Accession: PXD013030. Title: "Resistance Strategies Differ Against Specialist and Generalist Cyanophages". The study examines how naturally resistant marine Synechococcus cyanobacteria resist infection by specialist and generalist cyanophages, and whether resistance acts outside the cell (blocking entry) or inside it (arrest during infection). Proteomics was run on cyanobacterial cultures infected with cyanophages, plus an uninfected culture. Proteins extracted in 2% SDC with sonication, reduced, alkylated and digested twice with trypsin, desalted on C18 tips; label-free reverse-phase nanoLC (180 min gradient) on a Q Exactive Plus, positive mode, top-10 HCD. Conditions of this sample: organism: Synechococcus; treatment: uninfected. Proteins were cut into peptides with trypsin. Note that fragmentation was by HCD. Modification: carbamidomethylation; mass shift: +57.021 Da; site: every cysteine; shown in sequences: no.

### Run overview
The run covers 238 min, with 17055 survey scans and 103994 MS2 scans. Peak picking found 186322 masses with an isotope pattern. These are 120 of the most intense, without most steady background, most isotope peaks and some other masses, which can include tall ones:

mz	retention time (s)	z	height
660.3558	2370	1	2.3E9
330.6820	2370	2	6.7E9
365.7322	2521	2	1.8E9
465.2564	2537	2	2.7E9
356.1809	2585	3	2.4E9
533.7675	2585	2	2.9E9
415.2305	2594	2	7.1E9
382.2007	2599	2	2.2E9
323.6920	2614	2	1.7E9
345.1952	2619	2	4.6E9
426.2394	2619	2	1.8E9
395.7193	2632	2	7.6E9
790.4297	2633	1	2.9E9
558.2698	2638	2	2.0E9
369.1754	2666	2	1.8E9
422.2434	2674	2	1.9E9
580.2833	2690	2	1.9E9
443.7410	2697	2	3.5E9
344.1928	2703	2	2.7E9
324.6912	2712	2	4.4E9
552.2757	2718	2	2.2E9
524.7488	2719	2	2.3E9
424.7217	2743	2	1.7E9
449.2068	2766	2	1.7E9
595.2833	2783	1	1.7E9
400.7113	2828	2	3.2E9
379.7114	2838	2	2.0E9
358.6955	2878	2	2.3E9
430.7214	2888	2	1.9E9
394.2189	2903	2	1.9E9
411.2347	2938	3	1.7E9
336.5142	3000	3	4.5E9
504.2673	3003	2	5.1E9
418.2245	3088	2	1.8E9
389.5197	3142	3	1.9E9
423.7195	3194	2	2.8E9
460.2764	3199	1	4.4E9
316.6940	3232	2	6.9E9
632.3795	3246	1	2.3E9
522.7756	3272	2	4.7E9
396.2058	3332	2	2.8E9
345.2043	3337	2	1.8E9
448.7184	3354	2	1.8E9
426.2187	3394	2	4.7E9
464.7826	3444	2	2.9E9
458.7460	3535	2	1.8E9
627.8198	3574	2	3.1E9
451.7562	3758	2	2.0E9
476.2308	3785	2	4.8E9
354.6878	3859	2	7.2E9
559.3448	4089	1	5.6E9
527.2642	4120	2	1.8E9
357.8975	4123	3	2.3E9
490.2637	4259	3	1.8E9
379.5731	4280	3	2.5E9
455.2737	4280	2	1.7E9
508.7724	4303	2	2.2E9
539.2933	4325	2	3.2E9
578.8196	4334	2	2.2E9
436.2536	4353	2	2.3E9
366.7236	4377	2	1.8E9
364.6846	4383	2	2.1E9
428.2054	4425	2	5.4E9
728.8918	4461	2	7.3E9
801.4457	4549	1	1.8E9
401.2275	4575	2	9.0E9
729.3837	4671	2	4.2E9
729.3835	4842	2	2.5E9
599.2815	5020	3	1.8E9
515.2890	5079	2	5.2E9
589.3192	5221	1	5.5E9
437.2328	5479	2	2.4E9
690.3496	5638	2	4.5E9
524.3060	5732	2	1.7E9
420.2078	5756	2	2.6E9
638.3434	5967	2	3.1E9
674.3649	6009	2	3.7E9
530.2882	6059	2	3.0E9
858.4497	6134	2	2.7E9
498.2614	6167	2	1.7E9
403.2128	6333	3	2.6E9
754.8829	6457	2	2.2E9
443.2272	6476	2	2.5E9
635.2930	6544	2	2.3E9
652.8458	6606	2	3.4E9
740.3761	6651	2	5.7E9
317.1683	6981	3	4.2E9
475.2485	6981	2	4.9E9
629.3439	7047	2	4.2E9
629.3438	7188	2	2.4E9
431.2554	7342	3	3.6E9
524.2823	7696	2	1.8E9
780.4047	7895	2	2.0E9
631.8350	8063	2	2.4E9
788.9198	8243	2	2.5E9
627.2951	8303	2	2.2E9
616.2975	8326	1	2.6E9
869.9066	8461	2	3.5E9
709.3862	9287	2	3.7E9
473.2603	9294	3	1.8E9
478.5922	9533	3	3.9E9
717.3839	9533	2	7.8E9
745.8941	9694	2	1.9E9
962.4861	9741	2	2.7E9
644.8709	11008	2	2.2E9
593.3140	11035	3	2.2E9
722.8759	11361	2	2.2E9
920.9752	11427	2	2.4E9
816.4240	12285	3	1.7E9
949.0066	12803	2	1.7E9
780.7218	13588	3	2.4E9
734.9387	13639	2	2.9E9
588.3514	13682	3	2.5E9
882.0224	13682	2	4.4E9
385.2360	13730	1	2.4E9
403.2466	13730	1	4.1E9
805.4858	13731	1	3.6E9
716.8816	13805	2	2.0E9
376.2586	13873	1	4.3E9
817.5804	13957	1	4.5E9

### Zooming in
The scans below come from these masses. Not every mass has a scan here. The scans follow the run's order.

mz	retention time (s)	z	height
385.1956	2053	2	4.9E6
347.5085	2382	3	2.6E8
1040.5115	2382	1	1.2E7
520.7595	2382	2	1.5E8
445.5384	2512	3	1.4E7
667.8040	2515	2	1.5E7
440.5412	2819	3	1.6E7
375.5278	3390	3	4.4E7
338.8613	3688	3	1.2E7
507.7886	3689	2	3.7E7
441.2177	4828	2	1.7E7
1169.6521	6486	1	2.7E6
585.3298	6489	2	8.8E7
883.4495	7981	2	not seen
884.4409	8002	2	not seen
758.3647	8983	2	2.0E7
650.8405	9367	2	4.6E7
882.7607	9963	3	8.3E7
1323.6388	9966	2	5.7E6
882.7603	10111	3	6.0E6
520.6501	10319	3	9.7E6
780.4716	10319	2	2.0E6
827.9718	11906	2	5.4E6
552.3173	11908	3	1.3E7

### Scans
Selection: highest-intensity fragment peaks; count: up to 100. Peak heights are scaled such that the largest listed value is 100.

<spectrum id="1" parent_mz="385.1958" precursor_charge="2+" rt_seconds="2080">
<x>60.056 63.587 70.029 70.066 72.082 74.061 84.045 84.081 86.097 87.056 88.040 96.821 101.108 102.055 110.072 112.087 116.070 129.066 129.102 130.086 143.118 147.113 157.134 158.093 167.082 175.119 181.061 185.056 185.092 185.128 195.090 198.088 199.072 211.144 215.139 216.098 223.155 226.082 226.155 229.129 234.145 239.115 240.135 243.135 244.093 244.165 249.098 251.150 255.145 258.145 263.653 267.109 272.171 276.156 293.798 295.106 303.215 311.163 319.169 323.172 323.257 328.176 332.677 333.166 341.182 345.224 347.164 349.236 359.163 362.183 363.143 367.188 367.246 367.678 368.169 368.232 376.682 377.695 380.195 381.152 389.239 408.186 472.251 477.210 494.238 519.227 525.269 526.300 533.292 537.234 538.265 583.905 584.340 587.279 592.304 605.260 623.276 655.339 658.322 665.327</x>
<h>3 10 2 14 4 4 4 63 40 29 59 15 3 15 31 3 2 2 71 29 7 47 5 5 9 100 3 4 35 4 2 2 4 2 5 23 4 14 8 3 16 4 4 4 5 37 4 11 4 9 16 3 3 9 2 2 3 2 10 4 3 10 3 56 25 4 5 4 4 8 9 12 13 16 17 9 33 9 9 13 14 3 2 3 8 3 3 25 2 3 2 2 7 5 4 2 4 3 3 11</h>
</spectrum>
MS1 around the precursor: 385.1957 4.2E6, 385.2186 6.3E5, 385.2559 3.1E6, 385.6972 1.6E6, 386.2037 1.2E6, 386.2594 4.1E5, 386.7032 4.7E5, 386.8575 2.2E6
Ion assignments: none
Peptide matches: no confident match

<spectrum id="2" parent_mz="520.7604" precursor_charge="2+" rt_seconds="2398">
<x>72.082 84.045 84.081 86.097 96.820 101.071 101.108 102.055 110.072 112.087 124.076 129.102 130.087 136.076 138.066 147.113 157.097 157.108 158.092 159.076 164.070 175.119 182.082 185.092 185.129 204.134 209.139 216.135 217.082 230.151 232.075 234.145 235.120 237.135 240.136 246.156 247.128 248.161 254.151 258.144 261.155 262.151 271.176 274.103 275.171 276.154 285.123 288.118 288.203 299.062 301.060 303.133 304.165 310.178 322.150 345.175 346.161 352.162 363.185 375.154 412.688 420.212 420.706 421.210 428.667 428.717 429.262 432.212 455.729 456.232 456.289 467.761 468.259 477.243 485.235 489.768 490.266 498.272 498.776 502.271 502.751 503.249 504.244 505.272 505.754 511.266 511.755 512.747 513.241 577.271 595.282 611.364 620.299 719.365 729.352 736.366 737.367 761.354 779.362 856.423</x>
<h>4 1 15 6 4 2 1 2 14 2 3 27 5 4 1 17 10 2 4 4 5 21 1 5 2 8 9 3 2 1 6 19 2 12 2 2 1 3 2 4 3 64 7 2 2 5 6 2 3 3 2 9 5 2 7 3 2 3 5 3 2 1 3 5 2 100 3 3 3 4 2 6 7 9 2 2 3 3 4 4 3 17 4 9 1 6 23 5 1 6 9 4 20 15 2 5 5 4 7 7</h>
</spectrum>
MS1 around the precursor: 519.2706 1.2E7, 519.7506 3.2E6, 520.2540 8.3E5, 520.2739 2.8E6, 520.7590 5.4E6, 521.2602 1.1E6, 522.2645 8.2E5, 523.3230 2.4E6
Ion assignments: 72.082 -> V immonium | 84.081 -> K-NH3 immonium | 101.108 -> K immonium | 110.072 -> H immonium | 112.087 -> R-NH3 immonium | 157.097 -> a2 | 157.108 -> y1-H2O | 158.092 -> y1-NH3 | 175.119 -> y1 | 185.092 -> b2 | 209.139 -> int. HV-CO | 235.120 -> int. PH | 237.135 -> int. HV | 262.151 -> y2 | 322.150 -> b3 | 352.162 -> int. HVD | 428.717 -> y7^2 | 477.243 -> y8^2 | 505.272 -> y4 | 511.755 -> prec-H2O^2 | 620.299 -> y5 | 719.365 -> y6 | 761.354 -> b7-H2O | 779.362 -> b7 | 856.423 -> y7
Peptide matches:
1. SPHVDKDSR (99%)

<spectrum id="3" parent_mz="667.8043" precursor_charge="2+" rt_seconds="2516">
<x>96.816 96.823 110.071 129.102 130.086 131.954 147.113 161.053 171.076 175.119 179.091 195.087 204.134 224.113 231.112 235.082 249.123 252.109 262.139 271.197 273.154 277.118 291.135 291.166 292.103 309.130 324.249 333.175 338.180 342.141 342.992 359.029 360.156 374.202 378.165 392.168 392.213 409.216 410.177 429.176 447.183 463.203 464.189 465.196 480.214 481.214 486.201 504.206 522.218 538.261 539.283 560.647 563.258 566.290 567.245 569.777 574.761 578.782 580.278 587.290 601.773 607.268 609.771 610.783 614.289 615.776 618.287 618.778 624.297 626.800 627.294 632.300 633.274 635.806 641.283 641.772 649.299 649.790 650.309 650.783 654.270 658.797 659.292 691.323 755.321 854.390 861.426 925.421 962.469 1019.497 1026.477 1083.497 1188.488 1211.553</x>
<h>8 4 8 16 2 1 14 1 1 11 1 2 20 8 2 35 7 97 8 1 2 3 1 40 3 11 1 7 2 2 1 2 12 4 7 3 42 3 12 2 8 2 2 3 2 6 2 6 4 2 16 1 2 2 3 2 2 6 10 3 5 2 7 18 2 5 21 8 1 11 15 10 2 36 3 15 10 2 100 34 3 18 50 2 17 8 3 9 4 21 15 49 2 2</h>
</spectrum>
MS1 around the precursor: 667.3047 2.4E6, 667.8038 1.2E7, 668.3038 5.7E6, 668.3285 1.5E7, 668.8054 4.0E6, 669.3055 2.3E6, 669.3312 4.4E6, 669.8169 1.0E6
Ion assignments: 110.071 -> H immonium | 129.102 -> y1-H2O | 130.086 -> y1-NH3 | 147.113 -> y1 | 195.087 -> int. HG | 224.113 -> a2 | 235.082 -> b2-NH3 | 252.109 -> b2 | 262.139 -> y2 | 292.103 -> b3-NH3 | 309.130 -> b3 | 333.175 -> y3 | 378.165 -> y7^2 | 392.168 -> b4-H2O | 410.177 -> b4 | 463.203 -> b5-H2O | 464.189 -> b5-NH3 | 480.214 -> y4 | 481.214 -> b5 | 563.258 -> b6-NH3 | 567.245 -> y5 | 578.782 -> y12-CH4SO^2 | 580.278 -> b6 | 601.773 -> y12-H2O^2 | 610.783 -> y12^2 | 635.806 -> prec-CH4SO^2 | 654.270 -> y6 | 658.797 -> prec-H2O^2 | 659.292 -> prec-NH3^2 | 691.323 -> y7-CH4SO | 755.321 -> y7 | 854.390 -> y8 | 861.426 -> y9-CH4SO | 925.421 -> y9 | 1019.497 -> y11-CH4SO | 1026.477 -> y10 | 1083.497 -> y11 | 1188.488 -> b12
Peptide matches:
1. NHGTAVTSSM[+15.9949]ADK (99%)

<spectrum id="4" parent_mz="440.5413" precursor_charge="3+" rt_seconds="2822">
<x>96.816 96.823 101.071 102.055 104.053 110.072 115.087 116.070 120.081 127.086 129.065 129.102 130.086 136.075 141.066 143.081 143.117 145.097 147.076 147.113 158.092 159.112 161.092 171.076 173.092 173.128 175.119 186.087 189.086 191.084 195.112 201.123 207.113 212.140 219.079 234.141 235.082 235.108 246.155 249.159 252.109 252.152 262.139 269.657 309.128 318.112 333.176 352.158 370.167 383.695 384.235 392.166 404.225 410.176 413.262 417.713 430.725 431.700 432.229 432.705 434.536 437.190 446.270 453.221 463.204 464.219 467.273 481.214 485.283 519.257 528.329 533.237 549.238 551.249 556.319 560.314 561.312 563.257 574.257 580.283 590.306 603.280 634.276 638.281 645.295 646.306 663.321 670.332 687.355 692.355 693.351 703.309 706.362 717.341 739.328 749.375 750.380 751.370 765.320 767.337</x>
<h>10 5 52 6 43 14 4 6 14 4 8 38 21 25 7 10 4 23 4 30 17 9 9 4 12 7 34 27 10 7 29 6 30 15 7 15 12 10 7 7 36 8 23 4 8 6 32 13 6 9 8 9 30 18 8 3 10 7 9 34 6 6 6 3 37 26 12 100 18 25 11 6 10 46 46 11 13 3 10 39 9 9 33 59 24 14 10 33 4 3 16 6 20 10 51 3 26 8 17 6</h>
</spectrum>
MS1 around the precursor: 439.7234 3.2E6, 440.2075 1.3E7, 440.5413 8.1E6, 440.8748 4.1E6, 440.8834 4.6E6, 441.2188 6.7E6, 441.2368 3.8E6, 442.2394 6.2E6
Ion assignments: 104.053 -> M immonium | 110.072 -> H immonium | 129.102 -> y1-H2O | 130.086 -> y1-NH3 | 147.113 -> y1 | 235.082 -> b2-NH3 | 252.109 -> b2 | 262.139 -> y2 | 309.128 -> b3 | 318.112 -> int. MAD | 333.176 -> y3 | 370.167 -> y7^2 | 392.166 -> b4-H2O | 410.176 -> b4 | 453.221 -> a5 | 463.204 -> b5-H2O | 464.219 -> y4 | 481.214 -> b5 | 533.237 -> y5-H2O | 551.249 -> y5 | 563.257 -> b6-NH3 | 580.283 -> b6 | 638.281 -> y6 | 663.321 -> b7-H2O | 739.328 -> y7
Peptide matches:
1. NHGTAVTSSMADK via the M+1 peak (99%)

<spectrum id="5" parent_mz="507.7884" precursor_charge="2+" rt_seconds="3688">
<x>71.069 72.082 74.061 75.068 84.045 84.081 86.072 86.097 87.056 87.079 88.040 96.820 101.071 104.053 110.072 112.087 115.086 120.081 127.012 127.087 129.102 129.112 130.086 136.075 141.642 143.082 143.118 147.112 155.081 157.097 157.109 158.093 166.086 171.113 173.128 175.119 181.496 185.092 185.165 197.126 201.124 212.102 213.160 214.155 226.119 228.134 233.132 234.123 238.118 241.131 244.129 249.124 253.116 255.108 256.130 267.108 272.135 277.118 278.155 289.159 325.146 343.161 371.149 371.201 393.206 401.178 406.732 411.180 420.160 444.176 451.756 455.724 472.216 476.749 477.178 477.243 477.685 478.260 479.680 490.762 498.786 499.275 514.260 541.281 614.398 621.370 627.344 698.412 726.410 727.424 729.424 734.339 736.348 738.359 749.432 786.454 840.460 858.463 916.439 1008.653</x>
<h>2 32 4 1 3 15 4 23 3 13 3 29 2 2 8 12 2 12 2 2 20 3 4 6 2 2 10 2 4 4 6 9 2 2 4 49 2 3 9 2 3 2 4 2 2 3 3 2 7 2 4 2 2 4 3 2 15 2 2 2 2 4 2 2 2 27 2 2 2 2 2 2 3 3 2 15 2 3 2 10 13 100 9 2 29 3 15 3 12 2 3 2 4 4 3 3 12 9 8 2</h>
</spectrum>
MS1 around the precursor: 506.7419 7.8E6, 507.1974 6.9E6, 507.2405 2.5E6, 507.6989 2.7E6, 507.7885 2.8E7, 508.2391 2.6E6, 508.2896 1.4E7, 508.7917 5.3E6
Ion assignments: 72.082 -> V immonium | 84.045 -> E-H2O immonium | 86.097 -> L/I immonium | 87.056 -> N immonium | 88.040 -> D immonium | 112.087 -> R-NH3 immonium | 129.112 -> a1 | 157.109 -> y1-H2O | 158.093 -> y1-NH3 | 175.119 -> y1 | 185.165 -> int. LV-CO | 213.160 -> int. LV | 249.124 -> b4-NH3^2 | 272.135 -> y2-NH3 | 289.159 -> y2 | 371.201 -> y3-NH3 | 401.178 -> b3 | 498.786 -> prec-H2O^2 | 499.275 -> prec-NH3^2 | 514.260 -> b4 | 614.398 -> y5 | 627.344 -> b5 | 726.410 -> b6 | 729.424 -> y6 | 840.460 -> b7 | 858.463 -> y7
Peptide matches:
1. REDILVNR (99%)

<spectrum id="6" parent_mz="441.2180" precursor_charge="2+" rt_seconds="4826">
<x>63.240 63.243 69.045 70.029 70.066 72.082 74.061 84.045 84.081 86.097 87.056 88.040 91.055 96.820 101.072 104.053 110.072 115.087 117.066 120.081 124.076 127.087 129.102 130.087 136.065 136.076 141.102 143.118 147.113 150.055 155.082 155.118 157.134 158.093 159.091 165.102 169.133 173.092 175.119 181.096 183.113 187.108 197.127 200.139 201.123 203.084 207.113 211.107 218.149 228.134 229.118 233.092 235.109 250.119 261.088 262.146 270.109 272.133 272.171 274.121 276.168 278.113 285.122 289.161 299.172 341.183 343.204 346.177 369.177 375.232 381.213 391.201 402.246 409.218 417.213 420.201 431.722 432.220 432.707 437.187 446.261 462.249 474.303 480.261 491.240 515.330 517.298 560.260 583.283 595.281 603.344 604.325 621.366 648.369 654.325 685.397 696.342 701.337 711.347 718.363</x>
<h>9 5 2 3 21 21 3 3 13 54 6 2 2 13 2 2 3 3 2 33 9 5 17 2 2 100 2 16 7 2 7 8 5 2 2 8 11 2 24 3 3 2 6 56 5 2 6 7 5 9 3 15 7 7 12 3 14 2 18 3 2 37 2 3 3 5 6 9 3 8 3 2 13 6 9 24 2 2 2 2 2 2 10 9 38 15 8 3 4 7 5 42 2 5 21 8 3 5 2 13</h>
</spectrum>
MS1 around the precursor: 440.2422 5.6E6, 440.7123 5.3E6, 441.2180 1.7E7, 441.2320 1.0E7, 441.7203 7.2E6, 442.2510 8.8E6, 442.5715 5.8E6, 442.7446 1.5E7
Ion assignments: 86.097 -> L/I immonium | 87.056 -> N immonium | 104.053 -> M immonium | 136.076 -> Y immonium | 158.093 -> y1-NH3 | 175.119 -> y1 | 250.119 -> a2 | 261.088 -> b2-NH3 | 272.133 -> y2-NH3 | 278.113 -> b2 | 289.161 -> y2 | 299.172 -> int. NLA | 391.201 -> b3 | 420.201 -> y3 | 432.707 -> prec-NH3^2 | 491.240 -> y4 | 604.325 -> y5 | 701.337 -> y6-NH3 | 718.363 -> y6
Peptide matches:
1. YNLAMNR (99%)

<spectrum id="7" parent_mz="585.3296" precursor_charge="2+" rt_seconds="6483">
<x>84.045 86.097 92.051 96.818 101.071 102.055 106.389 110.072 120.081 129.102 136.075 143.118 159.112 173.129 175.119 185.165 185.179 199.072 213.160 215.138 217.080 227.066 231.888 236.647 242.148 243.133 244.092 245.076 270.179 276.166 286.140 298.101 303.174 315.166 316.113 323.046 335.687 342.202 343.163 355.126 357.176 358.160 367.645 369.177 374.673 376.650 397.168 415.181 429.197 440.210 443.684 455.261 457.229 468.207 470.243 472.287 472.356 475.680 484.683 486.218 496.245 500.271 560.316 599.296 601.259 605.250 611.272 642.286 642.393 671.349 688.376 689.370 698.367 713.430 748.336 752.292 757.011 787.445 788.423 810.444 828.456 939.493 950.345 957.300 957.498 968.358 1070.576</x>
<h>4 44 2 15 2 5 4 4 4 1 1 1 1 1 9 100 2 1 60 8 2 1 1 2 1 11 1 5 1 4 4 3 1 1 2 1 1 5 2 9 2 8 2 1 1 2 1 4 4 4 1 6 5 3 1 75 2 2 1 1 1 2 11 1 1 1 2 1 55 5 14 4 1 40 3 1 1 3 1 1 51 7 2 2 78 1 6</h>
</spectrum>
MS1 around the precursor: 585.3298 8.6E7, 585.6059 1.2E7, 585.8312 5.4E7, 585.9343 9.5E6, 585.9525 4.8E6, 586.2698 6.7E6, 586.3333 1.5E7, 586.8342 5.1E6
Ion assignments: 84.045 -> E-H2O immonium | 86.097 -> L/I immonium | 102.055 -> E immonium | 175.119 -> y1 | 185.165 -> a2 | 213.160 -> b2 | 215.138 -> int. LE-CO | 217.080 -> int. ED-CO | 227.066 -> int. ED-H2O | 242.148 -> int. AGL | 243.133 -> int. LE | 244.092 -> int. DAG | 245.076 -> int. ED | 276.166 -> y2 | 298.101 -> int. EDA-H2O | 316.113 -> int. EDA | 342.202 -> b3 | 357.176 -> int. DAGL | 358.160 -> int. LED | 429.197 -> int. LEDA | 455.261 -> y4-NH3 | 457.229 -> b4 | 470.243 -> y9-H2O^2 | 472.287 -> y4 | 642.393 -> y6 | 698.367 -> b7 | 713.430 -> y7 | 810.444 -> y8-H2O | 828.456 -> y8 | 939.493 -> y9-H2O | 957.498 -> y9 | 1070.576 -> y10
Peptide matches:
1. VLEDAGLPVTR (99%)

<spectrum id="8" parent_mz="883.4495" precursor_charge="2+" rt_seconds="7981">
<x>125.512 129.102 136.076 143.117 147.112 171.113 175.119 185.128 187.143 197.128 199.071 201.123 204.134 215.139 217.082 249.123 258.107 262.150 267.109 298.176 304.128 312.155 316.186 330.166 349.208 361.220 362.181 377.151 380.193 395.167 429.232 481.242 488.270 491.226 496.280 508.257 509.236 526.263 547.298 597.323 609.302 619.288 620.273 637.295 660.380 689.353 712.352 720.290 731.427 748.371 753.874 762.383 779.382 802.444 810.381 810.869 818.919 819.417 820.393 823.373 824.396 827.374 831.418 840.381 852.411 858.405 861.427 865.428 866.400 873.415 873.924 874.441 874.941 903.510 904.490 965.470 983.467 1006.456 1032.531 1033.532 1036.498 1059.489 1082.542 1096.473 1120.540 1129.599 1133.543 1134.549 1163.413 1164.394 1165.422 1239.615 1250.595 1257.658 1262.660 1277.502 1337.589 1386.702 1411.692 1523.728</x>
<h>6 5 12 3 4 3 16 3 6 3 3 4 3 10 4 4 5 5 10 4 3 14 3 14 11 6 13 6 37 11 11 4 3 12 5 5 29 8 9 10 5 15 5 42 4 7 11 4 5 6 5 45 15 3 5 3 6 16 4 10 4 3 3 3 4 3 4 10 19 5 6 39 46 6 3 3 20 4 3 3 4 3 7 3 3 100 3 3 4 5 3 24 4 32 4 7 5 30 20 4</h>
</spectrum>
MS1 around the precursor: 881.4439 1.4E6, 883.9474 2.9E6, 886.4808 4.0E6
Ion assignments: 175.119 -> y1 | 185.128 -> int. AL | 215.139 -> a2 | 258.107 -> int. EQ | 262.150 -> y2 | 267.109 -> int. HE | 361.220 -> y3 | 362.181 -> b3-H2O | 380.193 -> b3 | 395.167 -> int. HEQ | 481.242 -> a4 | 491.226 -> b4-H2O | 508.257 -> y9-NH3^2 | 509.236 -> b4 | 547.298 -> y4 | 609.302 -> a5 | 619.288 -> b5-H2O | 620.273 -> b5-NH3 | 637.295 -> b5 | 660.380 -> y5 | 731.427 -> y6 | 753.874 -> y13-NH3^2 | 762.383 -> y13^2 | 818.919 -> y14^2 | 874.441 -> prec-H2O^2 | 874.941 -> prec-NH3^2 | 903.510 -> y8 | 1032.531 -> y9 | 1033.532 -> y9 M+1 | 1129.599 -> y10 | 1257.658 -> y11 | 1386.702 -> y12
Peptide matches:
1. EIHEQPETAALWVSR (99%)

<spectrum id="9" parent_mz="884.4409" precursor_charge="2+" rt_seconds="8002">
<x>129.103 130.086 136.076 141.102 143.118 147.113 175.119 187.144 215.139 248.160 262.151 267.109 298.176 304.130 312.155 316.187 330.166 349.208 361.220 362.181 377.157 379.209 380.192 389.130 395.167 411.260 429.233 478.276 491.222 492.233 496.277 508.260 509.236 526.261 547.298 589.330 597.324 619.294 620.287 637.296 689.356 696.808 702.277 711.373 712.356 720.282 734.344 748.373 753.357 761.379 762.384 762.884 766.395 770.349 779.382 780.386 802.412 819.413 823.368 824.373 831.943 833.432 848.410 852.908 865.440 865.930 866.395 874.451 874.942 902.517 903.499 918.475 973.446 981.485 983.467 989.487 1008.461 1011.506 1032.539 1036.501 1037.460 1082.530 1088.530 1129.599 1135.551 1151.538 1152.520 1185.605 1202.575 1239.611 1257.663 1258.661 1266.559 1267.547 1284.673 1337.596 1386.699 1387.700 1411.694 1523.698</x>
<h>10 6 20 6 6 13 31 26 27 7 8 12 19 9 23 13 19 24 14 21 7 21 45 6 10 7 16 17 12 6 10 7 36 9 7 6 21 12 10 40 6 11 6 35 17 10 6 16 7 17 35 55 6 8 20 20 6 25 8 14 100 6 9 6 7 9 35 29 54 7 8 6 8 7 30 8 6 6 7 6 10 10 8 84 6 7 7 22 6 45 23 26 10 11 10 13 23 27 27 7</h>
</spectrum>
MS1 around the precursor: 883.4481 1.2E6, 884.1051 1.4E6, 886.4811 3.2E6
Ion assignments: 175.119 -> y1 | 215.139 -> a2 | 262.151 -> y2 | 361.220 -> y3 | 362.181 -> b3-H2O | 377.157 -> int. HEQ-H2O | 380.192 -> b3 | 395.167 -> int. HEQ | 491.222 -> b4-H2O | 508.260 -> y9-NH3^2 | 509.236 -> b4 | 547.298 -> y4 | 637.296 -> b5 | 734.344 -> b6 | 762.384 -> y13^2 | 762.884 -> y13^2 M+1 | 874.451 -> prec-H2O^2 | 874.942 -> prec-NH3^2 | 903.499 -> y8 | 1032.539 -> y9 | 1129.599 -> y10 | 1202.575 -> b11-NH3 | 1257.663 -> y11 | 1258.661 -> y11 M+1 | 1386.699 -> y12 | 1387.700 -> y12 M+1
Peptide matches:
1. EIHEQPETAALWVSR via the M+2 peak (90%)

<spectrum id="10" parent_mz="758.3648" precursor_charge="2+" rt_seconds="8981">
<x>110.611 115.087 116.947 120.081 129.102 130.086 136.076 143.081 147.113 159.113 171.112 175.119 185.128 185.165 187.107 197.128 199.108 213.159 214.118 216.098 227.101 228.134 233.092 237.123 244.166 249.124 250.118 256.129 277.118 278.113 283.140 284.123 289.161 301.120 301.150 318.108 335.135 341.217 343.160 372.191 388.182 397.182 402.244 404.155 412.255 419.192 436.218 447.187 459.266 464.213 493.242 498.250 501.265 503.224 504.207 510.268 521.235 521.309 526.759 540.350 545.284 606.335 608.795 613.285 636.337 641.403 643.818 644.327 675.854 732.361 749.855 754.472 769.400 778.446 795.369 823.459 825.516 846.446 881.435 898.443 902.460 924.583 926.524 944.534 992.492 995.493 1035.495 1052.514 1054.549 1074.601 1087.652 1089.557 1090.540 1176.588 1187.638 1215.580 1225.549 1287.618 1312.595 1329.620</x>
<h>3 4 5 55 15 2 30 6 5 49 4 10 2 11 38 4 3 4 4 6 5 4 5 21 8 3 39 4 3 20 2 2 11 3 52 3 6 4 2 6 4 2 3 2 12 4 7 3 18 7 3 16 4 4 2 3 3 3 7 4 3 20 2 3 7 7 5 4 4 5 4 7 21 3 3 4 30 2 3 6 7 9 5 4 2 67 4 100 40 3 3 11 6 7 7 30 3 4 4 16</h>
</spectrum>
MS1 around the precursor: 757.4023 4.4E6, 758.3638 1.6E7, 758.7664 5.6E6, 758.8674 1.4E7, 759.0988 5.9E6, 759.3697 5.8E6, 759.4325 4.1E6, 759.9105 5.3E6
Ion assignments: 120.081 -> F immonium | 136.076 -> Y immonium | 159.113 -> a2 | 171.112 -> int. GI | 175.119 -> y1 | 187.107 -> b2 | 199.108 -> int. PE-CO | 214.118 -> int. VN | 227.101 -> int. PE | 228.134 -> int. IN | 250.118 -> int. NY-CO | 278.113 -> int. NY | 283.140 -> b3-H2O | 284.123 -> b3-NH3 | 289.161 -> y2 | 301.150 -> b3 | 335.135 -> int. NYG | 402.244 -> y3 | 436.218 -> a4 | 447.187 -> b4-NH3 | 459.266 -> y4 | 464.213 -> b4 | 493.242 -> a5 | 498.250 -> y8^2 | 503.224 -> b5-H2O | 504.207 -> b5-NH3 | 521.235 -> b5 | 526.759 -> y9^2 | 606.335 -> y5 | 749.855 -> prec-NH3^2 | 769.400 -> y6 | 898.443 -> y7 | 995.493 -> y8 | 1035.495 -> y9-NH3 | 1052.514 -> y9 | 1215.580 -> y10 | 1312.595 -> y11-NH3 | 1329.620 -> y11
Peptide matches:
1. SVNYGPEYFGINR (99%)

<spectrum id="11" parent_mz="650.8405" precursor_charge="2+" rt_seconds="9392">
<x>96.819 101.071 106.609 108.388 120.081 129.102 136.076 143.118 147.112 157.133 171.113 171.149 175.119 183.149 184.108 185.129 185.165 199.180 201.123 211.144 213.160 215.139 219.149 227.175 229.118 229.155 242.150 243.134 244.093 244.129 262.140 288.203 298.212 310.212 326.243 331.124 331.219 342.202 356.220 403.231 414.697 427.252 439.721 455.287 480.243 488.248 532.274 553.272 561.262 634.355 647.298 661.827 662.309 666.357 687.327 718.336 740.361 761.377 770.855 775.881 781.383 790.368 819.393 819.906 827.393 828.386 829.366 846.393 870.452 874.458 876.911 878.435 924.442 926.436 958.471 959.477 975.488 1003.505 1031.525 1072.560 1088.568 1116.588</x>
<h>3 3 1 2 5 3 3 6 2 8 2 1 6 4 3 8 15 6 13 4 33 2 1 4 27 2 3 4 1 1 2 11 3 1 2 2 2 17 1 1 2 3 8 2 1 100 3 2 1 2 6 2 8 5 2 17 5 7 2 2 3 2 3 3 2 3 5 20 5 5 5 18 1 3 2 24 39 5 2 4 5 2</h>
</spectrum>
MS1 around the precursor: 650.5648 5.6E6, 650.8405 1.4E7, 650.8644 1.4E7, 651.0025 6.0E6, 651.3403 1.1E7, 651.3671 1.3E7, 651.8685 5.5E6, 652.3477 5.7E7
Ion assignments: 101.071 -> Q immonium | 175.119 -> y1 | 201.123 -> a2 | 229.118 -> b2 | 288.203 -> y2 | 342.202 -> b3 | 403.231 -> y3 | 414.697 -> y7-H2O^2 | 455.287 -> b4 | 480.243 -> y8^2 | 532.274 -> y4 | 647.298 -> y5 | 718.336 -> y6 | 828.386 -> y7-H2O | 829.366 -> y7-NH3 | 846.393 -> y7 | 959.477 -> y8 | 1072.560 -> y9
Peptide matches:
1. DLILQADEDLR (99%)
Likely interfering peptide: LVIPPDLAYGSR (2+), giving 213.160 -> b2 | 326.243 -> b3 | 553.272 -> y5 | 666.357 -> y6 | 781.383 -> y7 | 878.435 -> y8 | 975.488 -> y9 | 1088.568 -> y10

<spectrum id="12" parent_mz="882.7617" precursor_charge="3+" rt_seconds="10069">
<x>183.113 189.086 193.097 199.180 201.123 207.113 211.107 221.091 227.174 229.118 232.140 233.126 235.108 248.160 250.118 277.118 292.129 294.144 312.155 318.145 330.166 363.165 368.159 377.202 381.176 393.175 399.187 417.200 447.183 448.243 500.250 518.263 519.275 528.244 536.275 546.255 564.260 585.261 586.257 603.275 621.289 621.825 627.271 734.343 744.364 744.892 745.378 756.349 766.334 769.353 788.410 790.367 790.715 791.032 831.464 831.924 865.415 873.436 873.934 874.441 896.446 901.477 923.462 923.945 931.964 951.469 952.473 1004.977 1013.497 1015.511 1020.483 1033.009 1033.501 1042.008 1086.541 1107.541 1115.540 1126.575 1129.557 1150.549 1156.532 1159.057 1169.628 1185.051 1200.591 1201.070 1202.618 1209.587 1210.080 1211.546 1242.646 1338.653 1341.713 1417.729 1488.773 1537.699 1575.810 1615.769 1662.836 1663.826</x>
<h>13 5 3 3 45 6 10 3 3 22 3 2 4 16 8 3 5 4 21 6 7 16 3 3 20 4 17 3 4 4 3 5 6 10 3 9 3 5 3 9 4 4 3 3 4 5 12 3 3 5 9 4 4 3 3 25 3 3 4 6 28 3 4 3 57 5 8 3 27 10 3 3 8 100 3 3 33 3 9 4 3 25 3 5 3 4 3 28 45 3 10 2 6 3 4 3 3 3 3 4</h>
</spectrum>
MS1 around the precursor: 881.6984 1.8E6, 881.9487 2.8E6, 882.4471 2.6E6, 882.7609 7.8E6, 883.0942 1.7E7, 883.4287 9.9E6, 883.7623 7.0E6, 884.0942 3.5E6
Ion assignments: 189.086 -> int. TS | 193.097 -> int. GY-CO | 201.123 -> a2 | 207.113 -> int. SF-CO | 211.107 -> b2-H2O | 221.091 -> int. GY | 229.118 -> b2 | 235.108 -> int. SF | 248.160 -> y2 | 292.129 -> int. SFG | 312.155 -> b3-H2O | 330.166 -> b3 | 368.159 -> int. FGY | 377.202 -> y3 | 393.175 -> int. TSFG | 399.187 -> b4-H2O | 417.200 -> b4 | 448.243 -> y4 | 519.275 -> y5 | 546.255 -> b5-H2O | 564.260 -> b5 | 603.275 -> b6-H2O | 621.289 -> b6 | 621.825 -> y11^2 | 744.892 -> y13^2 | 745.378 -> y7 | 766.334 -> b7-H2O | 788.410 -> y14^2 | 831.924 -> y15^2 | 896.446 -> y16^2 | 901.477 -> y8 | 931.964 -> y17^2 | 1004.977 -> y18-NH3^2 | 1013.497 -> y18^2 | 1015.511 -> y9 | 1033.009 -> y19-H2O^2 | 1033.501 -> y19-NH3^2 | 1042.008 -> y19^2 | 1115.540 -> y20^2 | 1129.557 -> y10 | 1150.549 -> y21-NH3^2 | 1159.057 -> y21^2 | 1201.070 -> y22-NH3^2 | 1209.587 -> y22^2 | 1210.080 -> y22^2 M+1 | 1242.646 -> y11 | 1341.713 -> y12 | 1488.773 -> y13 | 1575.810 -> y14 | 1662.836 -> y15 | 1663.826 -> y15 M+1
Peptide matches:
1. EVTSFGYAESSFVLNNRPEAAETK (99%)

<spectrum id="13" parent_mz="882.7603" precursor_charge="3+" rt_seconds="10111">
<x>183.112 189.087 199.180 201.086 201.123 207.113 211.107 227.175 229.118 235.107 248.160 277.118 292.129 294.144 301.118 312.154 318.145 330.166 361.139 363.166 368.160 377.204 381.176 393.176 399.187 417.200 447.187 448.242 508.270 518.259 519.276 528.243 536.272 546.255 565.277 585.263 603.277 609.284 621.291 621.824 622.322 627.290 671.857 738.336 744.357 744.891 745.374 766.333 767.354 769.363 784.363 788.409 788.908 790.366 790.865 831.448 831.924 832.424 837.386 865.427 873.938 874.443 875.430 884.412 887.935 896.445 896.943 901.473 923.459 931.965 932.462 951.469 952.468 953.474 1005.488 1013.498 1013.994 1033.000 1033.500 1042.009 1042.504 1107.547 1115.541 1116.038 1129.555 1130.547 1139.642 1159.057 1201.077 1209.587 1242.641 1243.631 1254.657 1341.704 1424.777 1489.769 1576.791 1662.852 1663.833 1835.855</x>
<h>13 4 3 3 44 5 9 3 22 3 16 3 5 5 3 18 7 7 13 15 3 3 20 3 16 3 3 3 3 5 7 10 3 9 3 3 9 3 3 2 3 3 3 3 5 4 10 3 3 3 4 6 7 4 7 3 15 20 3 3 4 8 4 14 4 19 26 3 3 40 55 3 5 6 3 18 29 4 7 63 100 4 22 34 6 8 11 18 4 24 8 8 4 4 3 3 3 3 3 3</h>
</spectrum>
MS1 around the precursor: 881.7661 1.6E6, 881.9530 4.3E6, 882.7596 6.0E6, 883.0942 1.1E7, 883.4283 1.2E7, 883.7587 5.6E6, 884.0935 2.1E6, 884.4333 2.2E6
The same precursor as scan 12. Shared peaks include that scan's y15^2, y16^2, y17^2, y18^2, y19^2, y20^2, y21^2 and y22^2.
Ion assignments: 189.087 -> int. TS | 201.086 -> int. AE | 201.123 -> a2 | 207.113 -> int. SF-CO | 211.107 -> b2-H2O | 229.118 -> b2 | 235.107 -> int. SF | 248.160 -> y2 | 292.129 -> int. SFG | 312.154 -> b3-H2O | 330.166 -> b3 | 368.160 -> int. FGY | 377.204 -> y3 | 393.176 -> int. TSFG | 399.187 -> b4-H2O | 417.200 -> b4 | 448.242 -> y4 | 519.276 -> y5 | 546.255 -> b5-H2O | 565.277 -> y10^2 | 603.277 -> b6-H2O | 621.291 -> b6 | 621.824 -> y11^2 | 622.322 -> y11^2 M+1 | 744.891 -> y13^2 | 745.374 -> y7 | 766.333 -> b7-H2O | 788.409 -> y14^2 | 788.908 -> y14^2 M+1 | 831.924 -> y15^2 | 832.424 -> y15^2 M+1 | 837.386 -> b8-H2O | 887.935 -> y16-NH3^2 | 896.445 -> y16^2 | 896.943 -> y16^2 M+1 | 901.473 -> y8 | 923.459 -> y17-NH3^2 | 931.965 -> y17^2 | 932.462 -> y17^2 M+1 | 1013.498 -> y18^2 | 1013.994 -> y18^2 M+1 | 1033.000 -> y19-H2O^2 | 1033.500 -> y19-NH3^2 | 1042.009 -> y19^2 | 1042.504 -> y19^2 M+1 | 1115.541 -> y20^2 | 1116.038 -> y20^2 M+1 | 1129.555 -> y10 | 1159.057 -> y21^2 | 1201.077 -> y22-NH3^2 | 1209.587 -> y22^2 | 1242.641 -> y11 | 1341.704 -> y12 | 1662.852 -> y15
Peptide matches:
1. EVTSFGYAESSFVLNNRPEAAETK (99%)

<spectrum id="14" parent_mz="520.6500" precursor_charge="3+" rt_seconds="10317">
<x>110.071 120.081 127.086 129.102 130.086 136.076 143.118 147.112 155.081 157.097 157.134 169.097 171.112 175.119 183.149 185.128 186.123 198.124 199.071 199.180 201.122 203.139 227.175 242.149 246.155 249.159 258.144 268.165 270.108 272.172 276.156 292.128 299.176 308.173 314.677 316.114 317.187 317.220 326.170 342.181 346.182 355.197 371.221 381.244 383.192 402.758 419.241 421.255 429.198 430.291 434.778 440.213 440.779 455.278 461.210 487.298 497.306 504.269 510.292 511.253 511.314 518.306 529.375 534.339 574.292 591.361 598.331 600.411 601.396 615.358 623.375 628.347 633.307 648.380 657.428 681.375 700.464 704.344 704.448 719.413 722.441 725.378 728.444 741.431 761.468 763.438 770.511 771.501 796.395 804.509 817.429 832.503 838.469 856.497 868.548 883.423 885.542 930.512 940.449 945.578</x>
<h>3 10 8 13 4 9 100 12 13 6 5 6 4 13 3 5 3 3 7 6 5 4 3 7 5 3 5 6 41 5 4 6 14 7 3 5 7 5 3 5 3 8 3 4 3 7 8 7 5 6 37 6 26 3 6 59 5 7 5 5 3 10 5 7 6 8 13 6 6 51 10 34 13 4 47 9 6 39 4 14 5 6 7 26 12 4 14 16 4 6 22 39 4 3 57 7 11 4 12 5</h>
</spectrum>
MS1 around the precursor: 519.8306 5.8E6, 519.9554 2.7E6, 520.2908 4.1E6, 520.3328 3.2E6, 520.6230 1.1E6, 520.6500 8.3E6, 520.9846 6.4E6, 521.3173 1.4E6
Ion assignments: 110.071 -> H immonium | 143.118 -> a2 | 171.112 -> b2 | 175.119 -> y1 | 242.149 -> int. IGA | 246.155 -> y2 | 308.173 -> b3 | 421.255 -> b4 | 487.298 -> y5 | 534.339 -> b5 | 591.361 -> b6 | 598.331 -> y6-NH3 | 615.358 -> y6 | 704.448 -> b7 | 728.444 -> y7 | 761.468 -> b8 | 804.509 -> a9 | 832.503 -> b9 | 856.497 -> y9 | 945.578 -> b10
Peptide matches:
1. LGHIIGIGAIQGLAAR (99%)

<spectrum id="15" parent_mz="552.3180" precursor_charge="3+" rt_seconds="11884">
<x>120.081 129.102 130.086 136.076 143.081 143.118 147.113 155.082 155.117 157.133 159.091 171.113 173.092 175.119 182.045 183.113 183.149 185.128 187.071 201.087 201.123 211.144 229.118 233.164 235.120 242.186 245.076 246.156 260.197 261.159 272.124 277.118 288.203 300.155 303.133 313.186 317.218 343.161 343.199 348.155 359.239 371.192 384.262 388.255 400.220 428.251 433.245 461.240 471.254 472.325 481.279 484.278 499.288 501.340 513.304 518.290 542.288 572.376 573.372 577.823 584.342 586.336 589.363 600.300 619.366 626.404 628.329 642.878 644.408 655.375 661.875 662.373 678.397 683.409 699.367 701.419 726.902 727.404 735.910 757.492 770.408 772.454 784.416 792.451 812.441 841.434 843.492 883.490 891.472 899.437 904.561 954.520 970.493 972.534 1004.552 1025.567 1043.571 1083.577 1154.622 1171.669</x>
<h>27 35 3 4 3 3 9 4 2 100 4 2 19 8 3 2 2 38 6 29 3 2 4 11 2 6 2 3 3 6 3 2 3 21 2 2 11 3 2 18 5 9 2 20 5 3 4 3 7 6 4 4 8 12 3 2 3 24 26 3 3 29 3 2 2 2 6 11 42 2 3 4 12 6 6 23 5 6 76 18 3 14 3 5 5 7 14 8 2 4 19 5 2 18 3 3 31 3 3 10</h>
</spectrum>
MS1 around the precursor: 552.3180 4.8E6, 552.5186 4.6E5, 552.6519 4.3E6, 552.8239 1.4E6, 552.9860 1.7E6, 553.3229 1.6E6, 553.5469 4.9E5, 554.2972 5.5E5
Ion assignments: 129.102 -> y1-H2O | 130.086 -> y1-NH3 | 143.081 -> int. AA | 143.118 -> int. GL-CO | 147.113 -> y1 | 157.133 -> a2 | 171.113 -> int. GL | 185.128 -> b2 | 187.071 -> int. DA | 201.123 -> int. LD-CO | 229.118 -> int. LD | 242.186 -> y2-H2O | 260.197 -> y2 | 272.124 -> int. AEA | 300.155 -> b3 | 313.186 -> int. AIAG | 317.218 -> y3 | 343.161 -> int. AEAA | 343.199 -> a4 | 371.192 -> b4 | 384.262 -> int. AIKA | 388.255 -> y4 | 400.220 -> int. KAEA | 428.251 -> int. DAIK | 433.245 -> b9-H2O^2 | 484.278 -> b5 | 501.340 -> y5 | 542.288 -> b11^2 | 572.376 -> y6 | 577.823 -> y12-NH3^2 | 586.336 -> y12^2 | 642.878 -> y13^2 | 678.397 -> y14^2 | 683.409 -> b7 | 701.419 -> y7 | 726.902 -> y15-H2O^2 | 727.404 -> y15-NH3^2 | 735.910 -> y15^2 | 772.454 -> y8 | 792.451 -> y16^2 | 843.492 -> y9 | 883.490 -> b9 | 954.520 -> b10 | 972.534 -> y10 | 1025.567 -> y11-H2O | 1043.571 -> y11 | 1083.577 -> b11 | 1171.669 -> y12
Peptide matches:
1. ALDAIKAEAAEAIAGLK (99%)
Likely interfering peptide: AEFLATLLAR (2+), giving 175.119 -> y1 | 201.087 -> b2 | 246.156 -> y2 | 348.155 -> b3 | 359.239 -> y3 | 461.240 -> b4 | 472.325 -> y4 | 573.372 -> y5 | 644.408 -> y6 | 757.492 -> y7 | 904.561 -> y8

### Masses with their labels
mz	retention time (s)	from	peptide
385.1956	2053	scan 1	unlabelled
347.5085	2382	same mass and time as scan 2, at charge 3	SPHVDKDSR
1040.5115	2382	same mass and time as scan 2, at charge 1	SPHVDKDSR
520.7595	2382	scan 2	SPHVDKDSR
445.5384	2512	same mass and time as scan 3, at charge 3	NHGTAVTSSM[+15.9949]ADK
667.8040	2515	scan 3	NHGTAVTSSM[+15.9949]ADK
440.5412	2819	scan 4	NHGTAVTSSMADK via the M+1 peak
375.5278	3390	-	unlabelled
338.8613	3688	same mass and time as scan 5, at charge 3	REDILVNR
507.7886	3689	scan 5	REDILVNR
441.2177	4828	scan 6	YNLAMNR
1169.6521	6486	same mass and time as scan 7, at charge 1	VLEDAGLPVTR
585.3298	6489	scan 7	VLEDAGLPVTR
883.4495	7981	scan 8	EIHEQPETAALWVSR
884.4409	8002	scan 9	EIHEQPETAALWVSR via the M+2 peak
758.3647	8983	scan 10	SVNYGPEYFGINR
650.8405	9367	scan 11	DLILQADEDLR
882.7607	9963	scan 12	EVTSFGYAESSFVLNNRPEAAETK
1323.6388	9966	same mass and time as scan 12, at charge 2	EVTSFGYAESSFVLNNRPEAAETK
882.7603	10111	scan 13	EVTSFGYAESSFVLNNRPEAAETK
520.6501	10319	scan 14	LGHIIGIGAIQGLAAR
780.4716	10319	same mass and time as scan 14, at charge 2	LGHIIGIGAIQGLAAR
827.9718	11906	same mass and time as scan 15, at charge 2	ALDAIKAEAAEAIAGLK
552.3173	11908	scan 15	ALDAIKAEAAEAIAGLK